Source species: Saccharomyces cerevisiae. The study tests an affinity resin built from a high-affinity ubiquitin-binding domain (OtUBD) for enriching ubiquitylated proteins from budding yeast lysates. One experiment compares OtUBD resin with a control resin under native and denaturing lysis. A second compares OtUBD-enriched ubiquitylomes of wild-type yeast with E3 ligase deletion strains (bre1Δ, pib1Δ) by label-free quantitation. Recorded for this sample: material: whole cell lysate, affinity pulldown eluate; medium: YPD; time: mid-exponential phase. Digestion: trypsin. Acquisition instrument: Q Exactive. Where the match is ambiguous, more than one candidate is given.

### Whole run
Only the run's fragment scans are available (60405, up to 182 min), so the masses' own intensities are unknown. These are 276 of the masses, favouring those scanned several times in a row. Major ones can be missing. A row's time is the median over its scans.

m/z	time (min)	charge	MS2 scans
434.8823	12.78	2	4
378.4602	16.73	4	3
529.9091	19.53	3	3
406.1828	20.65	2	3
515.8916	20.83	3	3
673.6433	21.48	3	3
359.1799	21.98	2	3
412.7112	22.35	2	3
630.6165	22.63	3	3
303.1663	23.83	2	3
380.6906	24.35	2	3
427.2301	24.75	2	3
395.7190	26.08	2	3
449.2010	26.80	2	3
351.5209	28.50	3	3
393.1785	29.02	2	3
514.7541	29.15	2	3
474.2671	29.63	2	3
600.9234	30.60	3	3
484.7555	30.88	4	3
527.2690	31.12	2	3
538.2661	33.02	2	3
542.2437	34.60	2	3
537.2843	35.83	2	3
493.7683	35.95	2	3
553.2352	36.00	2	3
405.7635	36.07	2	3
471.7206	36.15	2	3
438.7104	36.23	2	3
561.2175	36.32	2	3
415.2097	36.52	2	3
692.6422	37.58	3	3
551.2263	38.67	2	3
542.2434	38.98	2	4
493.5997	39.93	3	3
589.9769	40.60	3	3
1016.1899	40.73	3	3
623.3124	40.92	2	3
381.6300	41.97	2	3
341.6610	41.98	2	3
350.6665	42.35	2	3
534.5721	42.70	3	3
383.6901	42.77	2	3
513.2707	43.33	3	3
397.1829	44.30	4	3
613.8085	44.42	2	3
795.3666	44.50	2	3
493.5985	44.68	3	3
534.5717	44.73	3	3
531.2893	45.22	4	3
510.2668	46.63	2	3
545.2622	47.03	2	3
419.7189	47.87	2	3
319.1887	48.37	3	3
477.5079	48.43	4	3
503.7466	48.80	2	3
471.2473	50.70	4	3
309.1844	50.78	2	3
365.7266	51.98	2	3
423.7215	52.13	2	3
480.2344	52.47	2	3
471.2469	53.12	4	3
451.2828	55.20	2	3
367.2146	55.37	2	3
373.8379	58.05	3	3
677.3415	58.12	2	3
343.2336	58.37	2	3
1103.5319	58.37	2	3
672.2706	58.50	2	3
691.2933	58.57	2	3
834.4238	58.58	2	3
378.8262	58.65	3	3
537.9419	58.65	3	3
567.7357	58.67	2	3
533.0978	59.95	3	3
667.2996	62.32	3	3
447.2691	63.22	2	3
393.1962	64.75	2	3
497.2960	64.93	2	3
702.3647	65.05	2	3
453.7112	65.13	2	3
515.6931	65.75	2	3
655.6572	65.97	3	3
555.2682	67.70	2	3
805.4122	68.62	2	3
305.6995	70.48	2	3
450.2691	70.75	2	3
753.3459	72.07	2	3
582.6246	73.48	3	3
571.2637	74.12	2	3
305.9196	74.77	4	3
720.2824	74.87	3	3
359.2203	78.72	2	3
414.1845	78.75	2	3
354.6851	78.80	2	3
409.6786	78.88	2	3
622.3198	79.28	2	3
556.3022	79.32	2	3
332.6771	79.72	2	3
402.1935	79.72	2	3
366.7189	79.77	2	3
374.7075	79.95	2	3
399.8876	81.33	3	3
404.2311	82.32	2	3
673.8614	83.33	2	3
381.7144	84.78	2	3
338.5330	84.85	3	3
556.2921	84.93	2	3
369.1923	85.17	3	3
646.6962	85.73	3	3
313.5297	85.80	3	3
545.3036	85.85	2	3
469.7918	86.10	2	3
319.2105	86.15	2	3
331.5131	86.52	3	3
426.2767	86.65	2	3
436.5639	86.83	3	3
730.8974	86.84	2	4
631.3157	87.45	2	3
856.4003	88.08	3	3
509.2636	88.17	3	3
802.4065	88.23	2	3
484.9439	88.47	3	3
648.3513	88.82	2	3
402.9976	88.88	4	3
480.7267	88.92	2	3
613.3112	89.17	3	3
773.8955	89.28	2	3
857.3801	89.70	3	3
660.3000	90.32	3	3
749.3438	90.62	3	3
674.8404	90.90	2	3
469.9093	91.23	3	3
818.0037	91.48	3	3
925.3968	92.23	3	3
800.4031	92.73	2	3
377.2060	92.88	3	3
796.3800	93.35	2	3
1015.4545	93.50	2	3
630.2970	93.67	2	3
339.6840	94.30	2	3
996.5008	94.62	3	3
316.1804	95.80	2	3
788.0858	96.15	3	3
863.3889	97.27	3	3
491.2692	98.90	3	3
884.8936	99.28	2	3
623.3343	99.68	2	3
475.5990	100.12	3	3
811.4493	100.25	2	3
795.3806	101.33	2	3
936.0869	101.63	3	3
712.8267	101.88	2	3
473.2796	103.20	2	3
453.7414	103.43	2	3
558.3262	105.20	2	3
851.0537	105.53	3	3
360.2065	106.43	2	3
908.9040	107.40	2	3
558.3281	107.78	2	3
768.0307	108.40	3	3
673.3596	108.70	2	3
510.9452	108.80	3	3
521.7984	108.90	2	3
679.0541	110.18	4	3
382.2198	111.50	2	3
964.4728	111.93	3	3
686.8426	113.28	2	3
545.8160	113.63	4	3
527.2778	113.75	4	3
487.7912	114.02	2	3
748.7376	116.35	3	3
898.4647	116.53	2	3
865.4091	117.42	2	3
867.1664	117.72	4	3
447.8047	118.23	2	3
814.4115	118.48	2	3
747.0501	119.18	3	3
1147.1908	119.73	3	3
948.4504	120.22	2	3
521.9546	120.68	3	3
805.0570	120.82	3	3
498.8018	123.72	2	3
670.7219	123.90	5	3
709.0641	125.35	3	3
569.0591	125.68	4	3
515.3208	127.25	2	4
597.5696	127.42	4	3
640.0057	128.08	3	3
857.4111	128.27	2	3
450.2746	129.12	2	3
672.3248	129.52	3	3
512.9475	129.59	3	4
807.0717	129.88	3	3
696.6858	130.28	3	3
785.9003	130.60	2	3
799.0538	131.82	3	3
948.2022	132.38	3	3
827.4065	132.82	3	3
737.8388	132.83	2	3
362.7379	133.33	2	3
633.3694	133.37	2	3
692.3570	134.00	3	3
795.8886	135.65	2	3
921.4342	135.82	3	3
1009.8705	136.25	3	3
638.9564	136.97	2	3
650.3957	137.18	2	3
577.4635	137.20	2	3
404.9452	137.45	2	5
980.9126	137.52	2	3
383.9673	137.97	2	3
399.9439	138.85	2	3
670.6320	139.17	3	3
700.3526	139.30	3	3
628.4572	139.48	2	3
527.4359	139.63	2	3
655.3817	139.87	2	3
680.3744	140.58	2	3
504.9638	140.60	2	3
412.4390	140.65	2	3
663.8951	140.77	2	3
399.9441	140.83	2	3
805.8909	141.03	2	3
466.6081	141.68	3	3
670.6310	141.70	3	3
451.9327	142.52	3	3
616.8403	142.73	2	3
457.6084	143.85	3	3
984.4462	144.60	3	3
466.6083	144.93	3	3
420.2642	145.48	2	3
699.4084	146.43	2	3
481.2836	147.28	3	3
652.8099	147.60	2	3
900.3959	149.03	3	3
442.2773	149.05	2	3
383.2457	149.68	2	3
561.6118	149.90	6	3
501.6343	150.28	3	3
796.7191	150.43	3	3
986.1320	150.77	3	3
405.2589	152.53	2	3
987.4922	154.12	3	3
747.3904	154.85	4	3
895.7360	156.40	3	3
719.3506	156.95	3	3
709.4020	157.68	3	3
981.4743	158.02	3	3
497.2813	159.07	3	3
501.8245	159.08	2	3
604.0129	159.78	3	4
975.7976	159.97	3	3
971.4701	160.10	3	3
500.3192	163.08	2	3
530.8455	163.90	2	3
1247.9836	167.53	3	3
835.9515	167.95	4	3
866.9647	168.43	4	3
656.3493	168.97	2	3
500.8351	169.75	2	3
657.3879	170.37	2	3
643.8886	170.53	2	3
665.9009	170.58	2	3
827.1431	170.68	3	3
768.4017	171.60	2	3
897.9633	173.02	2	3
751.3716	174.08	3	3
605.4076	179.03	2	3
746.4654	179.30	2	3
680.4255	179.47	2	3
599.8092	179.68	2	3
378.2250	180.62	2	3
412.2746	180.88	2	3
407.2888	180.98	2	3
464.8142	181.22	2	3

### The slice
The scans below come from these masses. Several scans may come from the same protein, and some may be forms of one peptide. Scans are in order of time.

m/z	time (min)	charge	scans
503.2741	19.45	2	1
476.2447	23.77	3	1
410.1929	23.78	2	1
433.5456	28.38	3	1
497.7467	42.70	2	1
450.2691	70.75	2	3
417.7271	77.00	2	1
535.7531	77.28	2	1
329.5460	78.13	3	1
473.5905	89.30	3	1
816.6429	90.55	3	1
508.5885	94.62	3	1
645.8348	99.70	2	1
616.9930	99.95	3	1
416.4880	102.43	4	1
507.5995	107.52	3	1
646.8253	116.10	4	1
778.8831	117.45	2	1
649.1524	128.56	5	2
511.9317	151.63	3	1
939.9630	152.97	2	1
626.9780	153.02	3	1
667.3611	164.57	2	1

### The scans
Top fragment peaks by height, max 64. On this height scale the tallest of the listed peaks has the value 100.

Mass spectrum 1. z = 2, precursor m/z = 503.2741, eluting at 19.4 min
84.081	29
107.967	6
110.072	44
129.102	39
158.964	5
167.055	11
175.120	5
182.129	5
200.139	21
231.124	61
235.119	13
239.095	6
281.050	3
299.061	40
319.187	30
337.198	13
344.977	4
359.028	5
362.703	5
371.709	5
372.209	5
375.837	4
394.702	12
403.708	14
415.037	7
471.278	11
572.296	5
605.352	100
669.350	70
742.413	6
ID: AKHPHLM(ox)R, probability 99%
Peaks accounted for:
ion	m/z
y5-CH4SO	605.352
y5	669.350
imm H	110.072
b3-H2O	319.187
imm K-NH3	84.081
b2	200.139
y6++	403.708
b3	337.198
prec-CH4SO++	471.278
y6-CH4SO	742.413
y4	572.296
b2-H2O	182.129
y1	175.120
y6-CH4SO++	371.709

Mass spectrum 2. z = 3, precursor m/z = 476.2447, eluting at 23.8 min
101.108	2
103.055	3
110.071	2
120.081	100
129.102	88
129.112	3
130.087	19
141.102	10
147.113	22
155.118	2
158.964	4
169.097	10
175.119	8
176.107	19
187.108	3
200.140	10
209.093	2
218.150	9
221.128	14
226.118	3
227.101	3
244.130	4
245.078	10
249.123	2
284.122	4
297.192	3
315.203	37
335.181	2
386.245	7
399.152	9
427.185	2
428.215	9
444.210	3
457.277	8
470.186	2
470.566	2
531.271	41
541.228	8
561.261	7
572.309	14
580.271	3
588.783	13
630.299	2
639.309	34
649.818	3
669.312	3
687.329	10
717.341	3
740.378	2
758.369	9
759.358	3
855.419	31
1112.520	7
ID: KDEAKPADDAAPAK, probability 99%
Peaks accounted for:
ion	m/z
y1-H2O	129.102
y3	315.203
b8	855.419
y1	147.113
y1-NH3	130.087
b5	572.309
y7	687.329
y2-H2O	200.140
b8++	428.215
y8	758.369
int. PADD	399.152
y2	218.150
y5	457.277
int. PADDAA	541.228
b11	1112.520
y4	386.245
b2	244.130
int. PAD	284.122
b4	444.210
y3-H2O	297.192
b2-H2O	226.118
y13++	649.818
y7-H2O	669.312
b2-NH3	227.101
a1	101.108
int. PADDA	470.186
b6++	335.181
prec-NH3+++	470.566
b4-NH3	427.185

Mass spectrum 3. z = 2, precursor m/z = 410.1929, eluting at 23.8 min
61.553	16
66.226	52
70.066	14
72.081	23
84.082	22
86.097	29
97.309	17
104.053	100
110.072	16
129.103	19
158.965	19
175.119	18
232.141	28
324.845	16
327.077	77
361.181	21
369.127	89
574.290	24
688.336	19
ID: MNNVEGR, probability 99%
Peaks accounted for:
ion	m/z
imm M	104.053
y2	232.141
y5	574.290
imm V	72.081
y3	361.181
y6	688.336
y1	175.119

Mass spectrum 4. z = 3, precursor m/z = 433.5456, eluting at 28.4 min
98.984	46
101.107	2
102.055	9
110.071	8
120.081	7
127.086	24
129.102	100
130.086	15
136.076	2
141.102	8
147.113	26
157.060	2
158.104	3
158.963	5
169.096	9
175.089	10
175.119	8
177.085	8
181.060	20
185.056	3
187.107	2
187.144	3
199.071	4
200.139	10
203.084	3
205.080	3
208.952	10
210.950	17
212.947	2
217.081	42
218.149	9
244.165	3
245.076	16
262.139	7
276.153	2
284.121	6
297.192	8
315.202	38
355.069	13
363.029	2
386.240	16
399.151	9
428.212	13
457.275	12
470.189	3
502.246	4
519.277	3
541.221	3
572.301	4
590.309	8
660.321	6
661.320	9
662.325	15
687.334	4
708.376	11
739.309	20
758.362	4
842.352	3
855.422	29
Against scan 2, this peptide measures about 128.10 Da lighter. Recurring here: that scan's y1, y2, y3, y4, y5, y7 and y8.
ID: DEAKPADDAAPAK, probability 99%
Peaks accounted for:
ion	m/z
y1-H2O	129.102
a2	217.081
y3	315.202
y9	855.422
y1	147.113
y4	386.240
b2	245.076
y1-NH3	130.086
y9++	428.212
y5	457.275
y2-H2O	200.139
imm E	102.055
y2	218.149
int. PADD	399.151
y3-H2O	297.192
int. PAD	284.121
y6	572.301
y8	758.362
y7	687.334
int. PADDAA	541.221
b8	842.352
y3++	158.104
int. PADDA	470.189
imm K	101.107

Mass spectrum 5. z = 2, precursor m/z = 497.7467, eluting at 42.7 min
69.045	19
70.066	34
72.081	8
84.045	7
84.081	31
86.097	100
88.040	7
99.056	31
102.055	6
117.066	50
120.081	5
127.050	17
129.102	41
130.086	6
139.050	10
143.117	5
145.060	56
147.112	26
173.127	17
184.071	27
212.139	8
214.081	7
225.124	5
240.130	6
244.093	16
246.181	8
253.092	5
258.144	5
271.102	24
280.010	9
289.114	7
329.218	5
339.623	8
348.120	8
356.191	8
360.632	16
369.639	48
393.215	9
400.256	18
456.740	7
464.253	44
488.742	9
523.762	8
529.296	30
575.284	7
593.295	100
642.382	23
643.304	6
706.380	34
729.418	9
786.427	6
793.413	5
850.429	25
ID: GSGSIEAM(ox)VK, probability 99%
Peaks accounted for:
ion	m/z
imm L/I	86.097
y5	593.295
b2	145.060
a2	117.066
y4	464.253
y1-H2O	129.102
y6	706.380
imm K-NH3	84.081
y5-CH4SO	529.296
b3-H2O	184.071
y1	147.112
y8	850.429
b4-H2O	271.102
y6-CH4SO	642.382
y4-CH4SO	400.256
b2-H2O	127.050
y7-CH4SO	729.418
y3	393.215
prec-H2O++	488.742
int. EAM(ox)	348.120
y2	246.181
imm V	72.081
b4	289.114
y5-H2O	575.284
imm E-H2O	84.045
y1-NH3	130.086
imm E	102.055
y7	793.413
y3-CH4SO	329.218
int. GSI	258.144

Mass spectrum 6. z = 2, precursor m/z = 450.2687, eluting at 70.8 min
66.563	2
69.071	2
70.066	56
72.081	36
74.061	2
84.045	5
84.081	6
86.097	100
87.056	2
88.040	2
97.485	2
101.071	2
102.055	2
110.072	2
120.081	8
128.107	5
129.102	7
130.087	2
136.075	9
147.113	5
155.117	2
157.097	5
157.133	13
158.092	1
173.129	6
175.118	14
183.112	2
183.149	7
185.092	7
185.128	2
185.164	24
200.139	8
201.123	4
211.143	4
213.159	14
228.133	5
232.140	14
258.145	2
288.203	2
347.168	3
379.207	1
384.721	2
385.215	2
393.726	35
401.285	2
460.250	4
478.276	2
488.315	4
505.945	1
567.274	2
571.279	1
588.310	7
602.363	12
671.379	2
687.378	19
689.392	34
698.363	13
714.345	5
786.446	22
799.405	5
ID: IPSNSLLR, probability 99%
Peaks accounted for:
ion	m/z
imm L/I	86.097
imm P	70.066
y7++	393.726
y6	689.392
y7	786.446
y1	175.118
y5	602.363
int. PS	185.092
a2	183.149
int. SL-CO	173.129
int. PS-CO	157.097
b2	211.143
int. SL	201.123
y4	488.315
int. SL-H2O	183.112
y3	401.285
y7-H2O++	384.721
imm N	87.056
y7-NH3++	385.215
y2	288.203
y6-H2O	671.379
y1-NH3	158.092

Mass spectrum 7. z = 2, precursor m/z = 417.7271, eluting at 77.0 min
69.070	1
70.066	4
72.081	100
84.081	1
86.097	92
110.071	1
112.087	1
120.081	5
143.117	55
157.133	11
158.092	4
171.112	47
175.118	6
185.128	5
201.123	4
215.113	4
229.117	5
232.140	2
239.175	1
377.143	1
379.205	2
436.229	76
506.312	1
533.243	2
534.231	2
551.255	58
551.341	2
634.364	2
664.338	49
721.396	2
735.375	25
ID: no confident match

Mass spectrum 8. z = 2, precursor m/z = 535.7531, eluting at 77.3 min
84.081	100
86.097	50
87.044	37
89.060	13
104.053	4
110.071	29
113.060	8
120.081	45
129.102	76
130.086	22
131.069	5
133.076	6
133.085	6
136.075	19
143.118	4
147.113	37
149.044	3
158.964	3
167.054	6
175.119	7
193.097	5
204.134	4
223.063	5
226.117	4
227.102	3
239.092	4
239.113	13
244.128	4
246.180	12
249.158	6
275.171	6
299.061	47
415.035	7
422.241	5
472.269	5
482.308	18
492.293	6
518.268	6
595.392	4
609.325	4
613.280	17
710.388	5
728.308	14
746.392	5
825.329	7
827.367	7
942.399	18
ID: KDVDAC(mmts)FVK, probability 99%
Peaks accounted for:
ion	m/z
imm K-NH3	84.081
y1-H2O	129.102
imm F	120.081
y1	147.113
y1-NH3	130.086
y8	942.399
y5	613.280
y6	728.308
y2	246.180
y7	827.367
b7	825.329
b2-H2O	226.117
b2	244.128
b2-NH3	227.102

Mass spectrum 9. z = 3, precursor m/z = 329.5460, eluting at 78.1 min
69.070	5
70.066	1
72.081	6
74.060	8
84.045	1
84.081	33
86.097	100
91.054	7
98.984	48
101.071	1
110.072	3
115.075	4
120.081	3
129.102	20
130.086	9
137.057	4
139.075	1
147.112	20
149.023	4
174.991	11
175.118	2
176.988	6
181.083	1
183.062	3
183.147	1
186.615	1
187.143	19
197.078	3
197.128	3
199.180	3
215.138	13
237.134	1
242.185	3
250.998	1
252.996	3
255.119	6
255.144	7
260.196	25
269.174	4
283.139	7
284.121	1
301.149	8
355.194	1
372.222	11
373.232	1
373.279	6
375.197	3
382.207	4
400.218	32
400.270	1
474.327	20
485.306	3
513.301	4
ID: KGDVITILK, probability 99%
Peaks accounted for:
ion	m/z
imm L/I	86.097
imm K-NH3	84.081
b4	400.218
y2	260.196
y4	474.327
y1-H2O	129.102
y1	147.112
y3++	187.143
int. IT	215.138
a4	372.222
y1-NH3	130.086
y1++	74.060
b3	301.149
b3-H2O	283.139
imm V	72.081
y3	373.279
b4-H2O	382.207
b5	513.301
y2-H2O	242.185
int. IT-H2O	197.128
a5	485.306
b3-NH3	284.121

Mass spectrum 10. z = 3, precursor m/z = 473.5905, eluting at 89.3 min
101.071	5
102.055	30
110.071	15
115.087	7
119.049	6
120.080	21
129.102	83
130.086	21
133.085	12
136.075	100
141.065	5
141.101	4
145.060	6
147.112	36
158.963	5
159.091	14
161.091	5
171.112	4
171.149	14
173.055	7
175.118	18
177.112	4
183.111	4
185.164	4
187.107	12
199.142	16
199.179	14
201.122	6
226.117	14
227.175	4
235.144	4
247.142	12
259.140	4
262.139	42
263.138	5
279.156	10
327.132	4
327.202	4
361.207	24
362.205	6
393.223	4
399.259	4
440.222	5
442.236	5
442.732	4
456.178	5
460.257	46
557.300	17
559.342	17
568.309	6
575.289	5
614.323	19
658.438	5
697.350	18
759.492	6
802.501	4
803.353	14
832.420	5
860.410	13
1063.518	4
ID: KIYYEYVVVDK, probability 99%
Peaks accounted for:
ion	m/z
imm Y	136.075
y1-H2O	129.102
y2	262.139
y1	147.112
imm E	102.055
y3	361.207
y1-NH3	130.086
b5	697.350
y5	559.342
b6	860.410
int. YVV	362.205
b4	568.309
a6	832.420

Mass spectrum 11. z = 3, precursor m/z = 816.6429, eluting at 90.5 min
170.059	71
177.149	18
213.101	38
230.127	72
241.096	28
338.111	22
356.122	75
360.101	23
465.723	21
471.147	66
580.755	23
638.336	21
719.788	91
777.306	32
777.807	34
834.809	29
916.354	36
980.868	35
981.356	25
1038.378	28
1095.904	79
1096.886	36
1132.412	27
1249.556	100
ID: WADDEYDDYDDDYESGYRR, probability 99%
Peaks accounted for:
ion	m/z
y11++	719.788
y17++	1095.904
a2	230.127
y14++	916.354
y15++	980.868
y12++ 13C	777.807
y12++	777.306
y13++	834.809
y16++	1038.378
int. DDE	360.101
y9++	580.755
y7++	465.723
y5	638.336

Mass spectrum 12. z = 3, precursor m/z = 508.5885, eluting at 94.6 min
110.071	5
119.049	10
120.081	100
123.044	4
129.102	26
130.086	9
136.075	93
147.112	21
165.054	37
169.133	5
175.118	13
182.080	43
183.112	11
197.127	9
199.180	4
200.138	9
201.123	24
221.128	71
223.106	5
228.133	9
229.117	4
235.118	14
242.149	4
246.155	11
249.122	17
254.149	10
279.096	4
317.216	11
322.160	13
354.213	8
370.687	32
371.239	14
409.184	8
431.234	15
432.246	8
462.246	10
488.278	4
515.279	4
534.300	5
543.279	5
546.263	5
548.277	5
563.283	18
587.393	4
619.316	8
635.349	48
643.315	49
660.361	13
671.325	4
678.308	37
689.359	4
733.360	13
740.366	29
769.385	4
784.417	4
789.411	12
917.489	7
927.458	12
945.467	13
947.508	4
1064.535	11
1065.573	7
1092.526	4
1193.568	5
ID: KNTFGANIDMDGIK, probability 99%
Peaks accounted for:
ion	m/z
imm F	120.081
y6	678.308
y1-H2O	129.102
y1	147.112
y5	563.283
b7	733.360
y3	317.216
y1-NH3	130.086
b6	619.316
y4	432.246
y5-NH3	546.263
b5	548.277
Looks chimeric with: LNPHINVVTYPVR, 3+, precursor 507.96. Ions: y1 175.118, b2 228.133, y3 371.239, b4 462.246, y4 534.300, y5 635.349

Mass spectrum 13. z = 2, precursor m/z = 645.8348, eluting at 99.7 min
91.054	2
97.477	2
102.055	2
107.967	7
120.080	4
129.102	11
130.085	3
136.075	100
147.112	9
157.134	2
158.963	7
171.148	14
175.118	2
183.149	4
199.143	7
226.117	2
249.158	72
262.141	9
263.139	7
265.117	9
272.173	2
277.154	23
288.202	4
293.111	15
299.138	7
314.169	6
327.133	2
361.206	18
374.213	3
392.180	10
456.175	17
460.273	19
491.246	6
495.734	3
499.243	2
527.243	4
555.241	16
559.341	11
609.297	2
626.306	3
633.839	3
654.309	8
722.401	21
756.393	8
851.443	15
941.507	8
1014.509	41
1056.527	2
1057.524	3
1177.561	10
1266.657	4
Against scan 10, this peptide measures about 128.09 Da lighter. The peaks in common include scan 10's y1, y2, y3 and y5.
ID: IYYEYVVVDK, probability 99%
Peaks accounted for:
ion	m/z
imm Y	136.075
a2	249.158
y8	1014.509
b2	277.154
y6	722.401
y4	460.273
y3	361.206
int. YYE	456.175
int. YEYV	555.241
y7	851.443
int. YE	293.111
int. VV-CO	171.148
y5	559.341
y1-H2O	129.102
int. EYV	392.180
y9	1177.561
y2	262.141
int. YE-CO	265.117
y1	147.112
int. YV	263.139
int. VV	199.143
int. YY-CO	299.138
int. EYVV	491.246
int. VVD	314.169
y1-NH3	130.085
int. YY	327.133
imm E	102.055
y8-NH3++	499.243

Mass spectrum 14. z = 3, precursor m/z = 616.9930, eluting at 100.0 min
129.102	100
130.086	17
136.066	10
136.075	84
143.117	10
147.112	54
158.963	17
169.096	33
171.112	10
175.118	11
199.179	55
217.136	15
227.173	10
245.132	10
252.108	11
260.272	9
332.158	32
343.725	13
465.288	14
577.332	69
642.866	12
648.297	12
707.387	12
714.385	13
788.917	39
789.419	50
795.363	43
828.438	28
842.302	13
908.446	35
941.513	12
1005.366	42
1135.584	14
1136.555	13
ID: KGPDSYFLINHPAYVK, probability 90%
Peaks accounted for:
ion	m/z
y1-H2O	129.102
imm Y	136.075
y5	577.332
int. LI-CO	199.179
y1	147.112
b7	795.363
b8	908.446
b2-NH3	169.096
int. PAY	332.158
y7	828.438
y1-NH3	130.086
b10	1135.584
y6	714.385
b6	648.297
y8	941.513
int. NH	252.108
int. LI	227.173

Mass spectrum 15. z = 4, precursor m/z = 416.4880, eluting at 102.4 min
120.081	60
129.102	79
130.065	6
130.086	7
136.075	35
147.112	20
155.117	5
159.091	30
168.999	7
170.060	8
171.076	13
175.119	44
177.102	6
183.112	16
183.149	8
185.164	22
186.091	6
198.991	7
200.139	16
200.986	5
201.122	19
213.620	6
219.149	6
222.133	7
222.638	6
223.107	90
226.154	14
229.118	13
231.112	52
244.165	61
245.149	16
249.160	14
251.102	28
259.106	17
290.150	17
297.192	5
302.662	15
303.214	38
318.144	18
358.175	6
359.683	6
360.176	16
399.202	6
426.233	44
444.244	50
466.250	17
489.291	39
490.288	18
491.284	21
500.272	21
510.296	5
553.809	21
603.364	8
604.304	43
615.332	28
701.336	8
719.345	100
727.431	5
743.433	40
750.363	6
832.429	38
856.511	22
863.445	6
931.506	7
ID: KVDTISYIKEELPK, probability 99%
Peaks accounted for:
ion	m/z
y1-H2O	129.102
y2	244.165
b4	444.244
b4-H2O	426.233
y6	743.433
imm Y	136.075
y5	615.332
y7	856.511
int. IKEE	500.272
y9++	553.809
y1	147.112
y2-H2O	226.154
y1-NH3	130.086
b4-H2O++	213.620
y8++	510.296

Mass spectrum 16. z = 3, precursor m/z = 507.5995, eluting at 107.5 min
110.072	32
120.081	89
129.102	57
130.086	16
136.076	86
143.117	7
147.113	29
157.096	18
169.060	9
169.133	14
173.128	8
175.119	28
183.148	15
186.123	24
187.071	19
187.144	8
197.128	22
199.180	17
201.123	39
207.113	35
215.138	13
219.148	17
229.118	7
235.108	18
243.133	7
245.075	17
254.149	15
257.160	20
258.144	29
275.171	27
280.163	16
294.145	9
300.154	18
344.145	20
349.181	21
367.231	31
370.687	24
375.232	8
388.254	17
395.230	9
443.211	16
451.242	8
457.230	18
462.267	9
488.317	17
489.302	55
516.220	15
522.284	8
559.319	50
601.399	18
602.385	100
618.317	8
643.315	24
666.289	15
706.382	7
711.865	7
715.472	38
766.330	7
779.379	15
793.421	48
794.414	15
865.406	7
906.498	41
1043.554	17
ID: VGSAYHLSFPISSR, probability 99%
Peaks accounted for:
ion	m/z
imm F	120.081
imm Y	136.076
a2	129.102
y5	559.319
y7	793.421
y8	906.498
imm H	110.072
y1	175.119
y3	349.181
b2	157.096
y9	1043.554
y5++	280.163
y4	462.267
y9++	522.284
y6	706.382

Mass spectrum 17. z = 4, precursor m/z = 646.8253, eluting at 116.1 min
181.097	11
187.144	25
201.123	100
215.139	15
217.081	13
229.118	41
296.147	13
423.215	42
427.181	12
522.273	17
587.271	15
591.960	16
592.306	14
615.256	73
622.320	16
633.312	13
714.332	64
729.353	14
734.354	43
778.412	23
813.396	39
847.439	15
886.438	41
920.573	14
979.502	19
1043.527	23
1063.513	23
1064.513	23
ID: YQWHVVPGSQM(ox)LVHQGVAQFEK, probability 90%
Peaks accounted for:
ion	m/z
b4	615.256
b5	714.332
int. WHV	423.215
y16++	886.438
b6	813.396
y7	778.412
y9	1043.527
y9++	522.273
y5	622.320
a4	587.271

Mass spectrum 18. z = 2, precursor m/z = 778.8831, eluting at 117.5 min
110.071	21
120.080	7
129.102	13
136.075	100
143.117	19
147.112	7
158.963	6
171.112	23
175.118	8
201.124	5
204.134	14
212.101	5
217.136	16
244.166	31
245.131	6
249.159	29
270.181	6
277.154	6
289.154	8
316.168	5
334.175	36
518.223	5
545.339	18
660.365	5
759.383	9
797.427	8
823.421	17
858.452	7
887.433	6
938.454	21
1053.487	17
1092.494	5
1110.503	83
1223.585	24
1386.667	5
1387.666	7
ID: AVYLGDDYDGSLLR, probability 99%
Peaks accounted for:
ion	m/z
imm Y	136.075
y10	1110.503
b3	334.175
int. YL-CO	249.159
y11	1223.585
b2	171.112
y8	938.454
a2	143.117
y5	545.339
y7	823.421
y9	1053.487
y1	175.118
int. YL	277.154
y10-H2O	1092.494
y6	660.365
b3-H2O	316.168
int. SL	201.124

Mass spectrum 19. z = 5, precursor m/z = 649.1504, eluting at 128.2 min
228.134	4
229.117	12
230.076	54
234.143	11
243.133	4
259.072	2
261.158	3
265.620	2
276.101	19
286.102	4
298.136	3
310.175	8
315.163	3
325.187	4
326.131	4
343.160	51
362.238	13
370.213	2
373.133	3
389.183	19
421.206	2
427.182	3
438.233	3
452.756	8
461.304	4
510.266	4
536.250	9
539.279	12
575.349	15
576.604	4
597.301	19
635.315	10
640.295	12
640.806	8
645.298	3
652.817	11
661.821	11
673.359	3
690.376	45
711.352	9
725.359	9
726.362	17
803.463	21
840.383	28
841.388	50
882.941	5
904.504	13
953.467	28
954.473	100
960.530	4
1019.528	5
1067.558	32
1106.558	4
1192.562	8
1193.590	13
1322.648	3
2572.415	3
ID: none found

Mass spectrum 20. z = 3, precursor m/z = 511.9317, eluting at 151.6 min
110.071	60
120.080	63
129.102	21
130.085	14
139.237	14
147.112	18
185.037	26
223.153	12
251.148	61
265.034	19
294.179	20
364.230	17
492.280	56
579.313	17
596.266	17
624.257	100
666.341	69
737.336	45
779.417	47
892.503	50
ID: EC(mmts)LLHLLSSPTFK, probability 99%
Peaks accounted for:
ion	m/z
b5-H2O	624.257
y6	666.341
imm F	120.080
int. LH	251.148
imm H	110.071
y4	492.280
y8	892.503
y7	779.417
b6-H2O	737.336
y1-H2O	129.102
y2	294.179
y1	147.112
y5	579.313
int. LLH	364.230
y1-NH3	130.085
int. LH-CO	223.153

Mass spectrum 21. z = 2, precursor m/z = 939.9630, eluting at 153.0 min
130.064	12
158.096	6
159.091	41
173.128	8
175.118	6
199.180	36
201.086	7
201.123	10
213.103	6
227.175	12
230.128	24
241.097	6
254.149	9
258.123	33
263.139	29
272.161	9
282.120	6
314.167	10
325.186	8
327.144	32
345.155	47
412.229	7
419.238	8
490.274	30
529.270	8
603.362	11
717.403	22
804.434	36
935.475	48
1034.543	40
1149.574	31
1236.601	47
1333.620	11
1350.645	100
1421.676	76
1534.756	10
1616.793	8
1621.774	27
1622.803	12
ID: WASLANSDVMSNIARPF, probability 99%
Peaks accounted for:
ion	m/z
y12	1350.645
y13	1421.676
y8	935.475
b3	345.155
y11	1236.601
imm W	159.091
y9	1034.543
y7	804.434
b2	258.123
b3-H2O	327.144
y10	1149.574
y4	490.274
y2	263.139
y15	1621.774
a2	230.128
y6	717.403
y12-NH3	1333.620
y5	603.362
y14	1534.756
int. SL	201.123
int. ASL	272.161
int. ASL-H2O	254.149
y3	419.238
b5	529.270
b15	1616.793
int. SL-CO	173.128

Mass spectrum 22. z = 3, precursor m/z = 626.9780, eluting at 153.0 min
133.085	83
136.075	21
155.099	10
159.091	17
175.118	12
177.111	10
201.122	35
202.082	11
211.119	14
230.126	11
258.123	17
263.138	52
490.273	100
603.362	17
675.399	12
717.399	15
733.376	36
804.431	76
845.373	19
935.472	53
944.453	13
The same neutral mass as scan 21, at another charge and at about the same time. The peaks in common include scan 21's b2, y2, y4, y5, y6, y7 and y8.
ID: WASLANSDVMSNIARPF, probability 99%
Peaks accounted for:
ion	m/z
y4	490.273
y7	804.431
y8	935.472
y2	263.138
int. SL	201.122
b8	845.373
imm W	159.091
b2	258.123
y5	603.362
y6	717.399
a2	230.126
int. NS	202.082

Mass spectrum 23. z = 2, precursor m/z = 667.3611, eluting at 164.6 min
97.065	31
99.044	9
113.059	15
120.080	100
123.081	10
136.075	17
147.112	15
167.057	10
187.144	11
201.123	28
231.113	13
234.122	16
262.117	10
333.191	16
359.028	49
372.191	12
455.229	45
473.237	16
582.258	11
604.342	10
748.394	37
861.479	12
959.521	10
ID: (pyro)-QLFTLSSLQWK, probability 99%
Peaks accounted for:
ion	m/z
imm F	120.080
b4-H2O	455.229
y6	748.394
int. LS	201.123
y2	333.191
b4	473.237
y1	147.112
b3	372.191
y7	861.479

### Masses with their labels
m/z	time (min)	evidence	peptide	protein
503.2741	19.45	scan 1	AKHPHLM(ox)R	TEF4
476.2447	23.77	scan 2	KDEAKPADDAAPAK	TEF4
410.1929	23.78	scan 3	MNNVEGR	LSG1
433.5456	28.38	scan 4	DEAKPADDAAPAK	TEF4
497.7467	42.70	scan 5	GSGSIEAM(ox)VK	RSN1
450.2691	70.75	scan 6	IPSNSLLR	CDC39
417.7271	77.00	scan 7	unassigned	-
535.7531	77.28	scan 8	KDVDAC(mmts)FVK	TEF4
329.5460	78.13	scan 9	KGDVITILK	LSB3 (or a close relative)
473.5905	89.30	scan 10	KIYYEYVVVDK	FUR4
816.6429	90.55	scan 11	WADDEYDDYDDDYESGYRR	LSB3
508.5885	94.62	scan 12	KNTFGANIDMDGIK	RSN1
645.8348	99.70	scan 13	IYYEYVVVDK	FUR4
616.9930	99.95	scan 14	KGPDSYFLINHPAYVK	URB2
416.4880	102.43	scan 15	KVDTISYIKEELPK	RSN1
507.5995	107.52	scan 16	VGSAYHLSFPISSR	FUR4
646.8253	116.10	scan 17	YQWHVVPGSQM(ox)LVHQGVAQFEK	ARO1
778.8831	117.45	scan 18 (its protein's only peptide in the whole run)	AVYLGDDYDGSLLR	MNL1 (rests on one peptide)
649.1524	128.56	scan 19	unassigned	-
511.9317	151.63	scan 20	EC(mmts)LLHLLSSPTFK	URB2
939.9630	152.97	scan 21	WASLANSDVMSNIARPF	TEF4
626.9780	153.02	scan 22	WASLANSDVMSNIARPF	TEF4
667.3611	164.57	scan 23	(pyro)-QLFTLSSLQWK	URB2

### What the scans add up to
- Scans 1, 2, 4, 8, 21 and 22: 5 peptides of Elongation factor 1-gamma 2 (TEF4, P36008). These scans cover residues 96-112, 124-132, 180-187 and 236-249 of its 412 residues.
- Scans 5, 12 and 15: 3 peptides of Uncharacterized protein RSN1 (RSN1, Q03516). These scans cover residues 227-236, 301-314 and 728-741 of its 953 residues.
- Scans 9 and 11: 2 peptides of LAS seventeen-binding protein 3 (LSB3, P43603). These scans cover residues 337-355 and 423-431 of its 459 residues. 1 of the peptides could also come from a close relative.
- Scans 10, 13 and 16: 3 peptides of Uracil permease (FUR4, P05316). These scans cover residues 74-84 and 167-180 of its 633 residues.
- Scans 14, 20 and 23: 3 peptides of Nucleolar pre-ribosomal-associated protein 2 (URB2, P47108). These scans cover residues 390-405, 410-420 and 663-675 of its 1174 residues.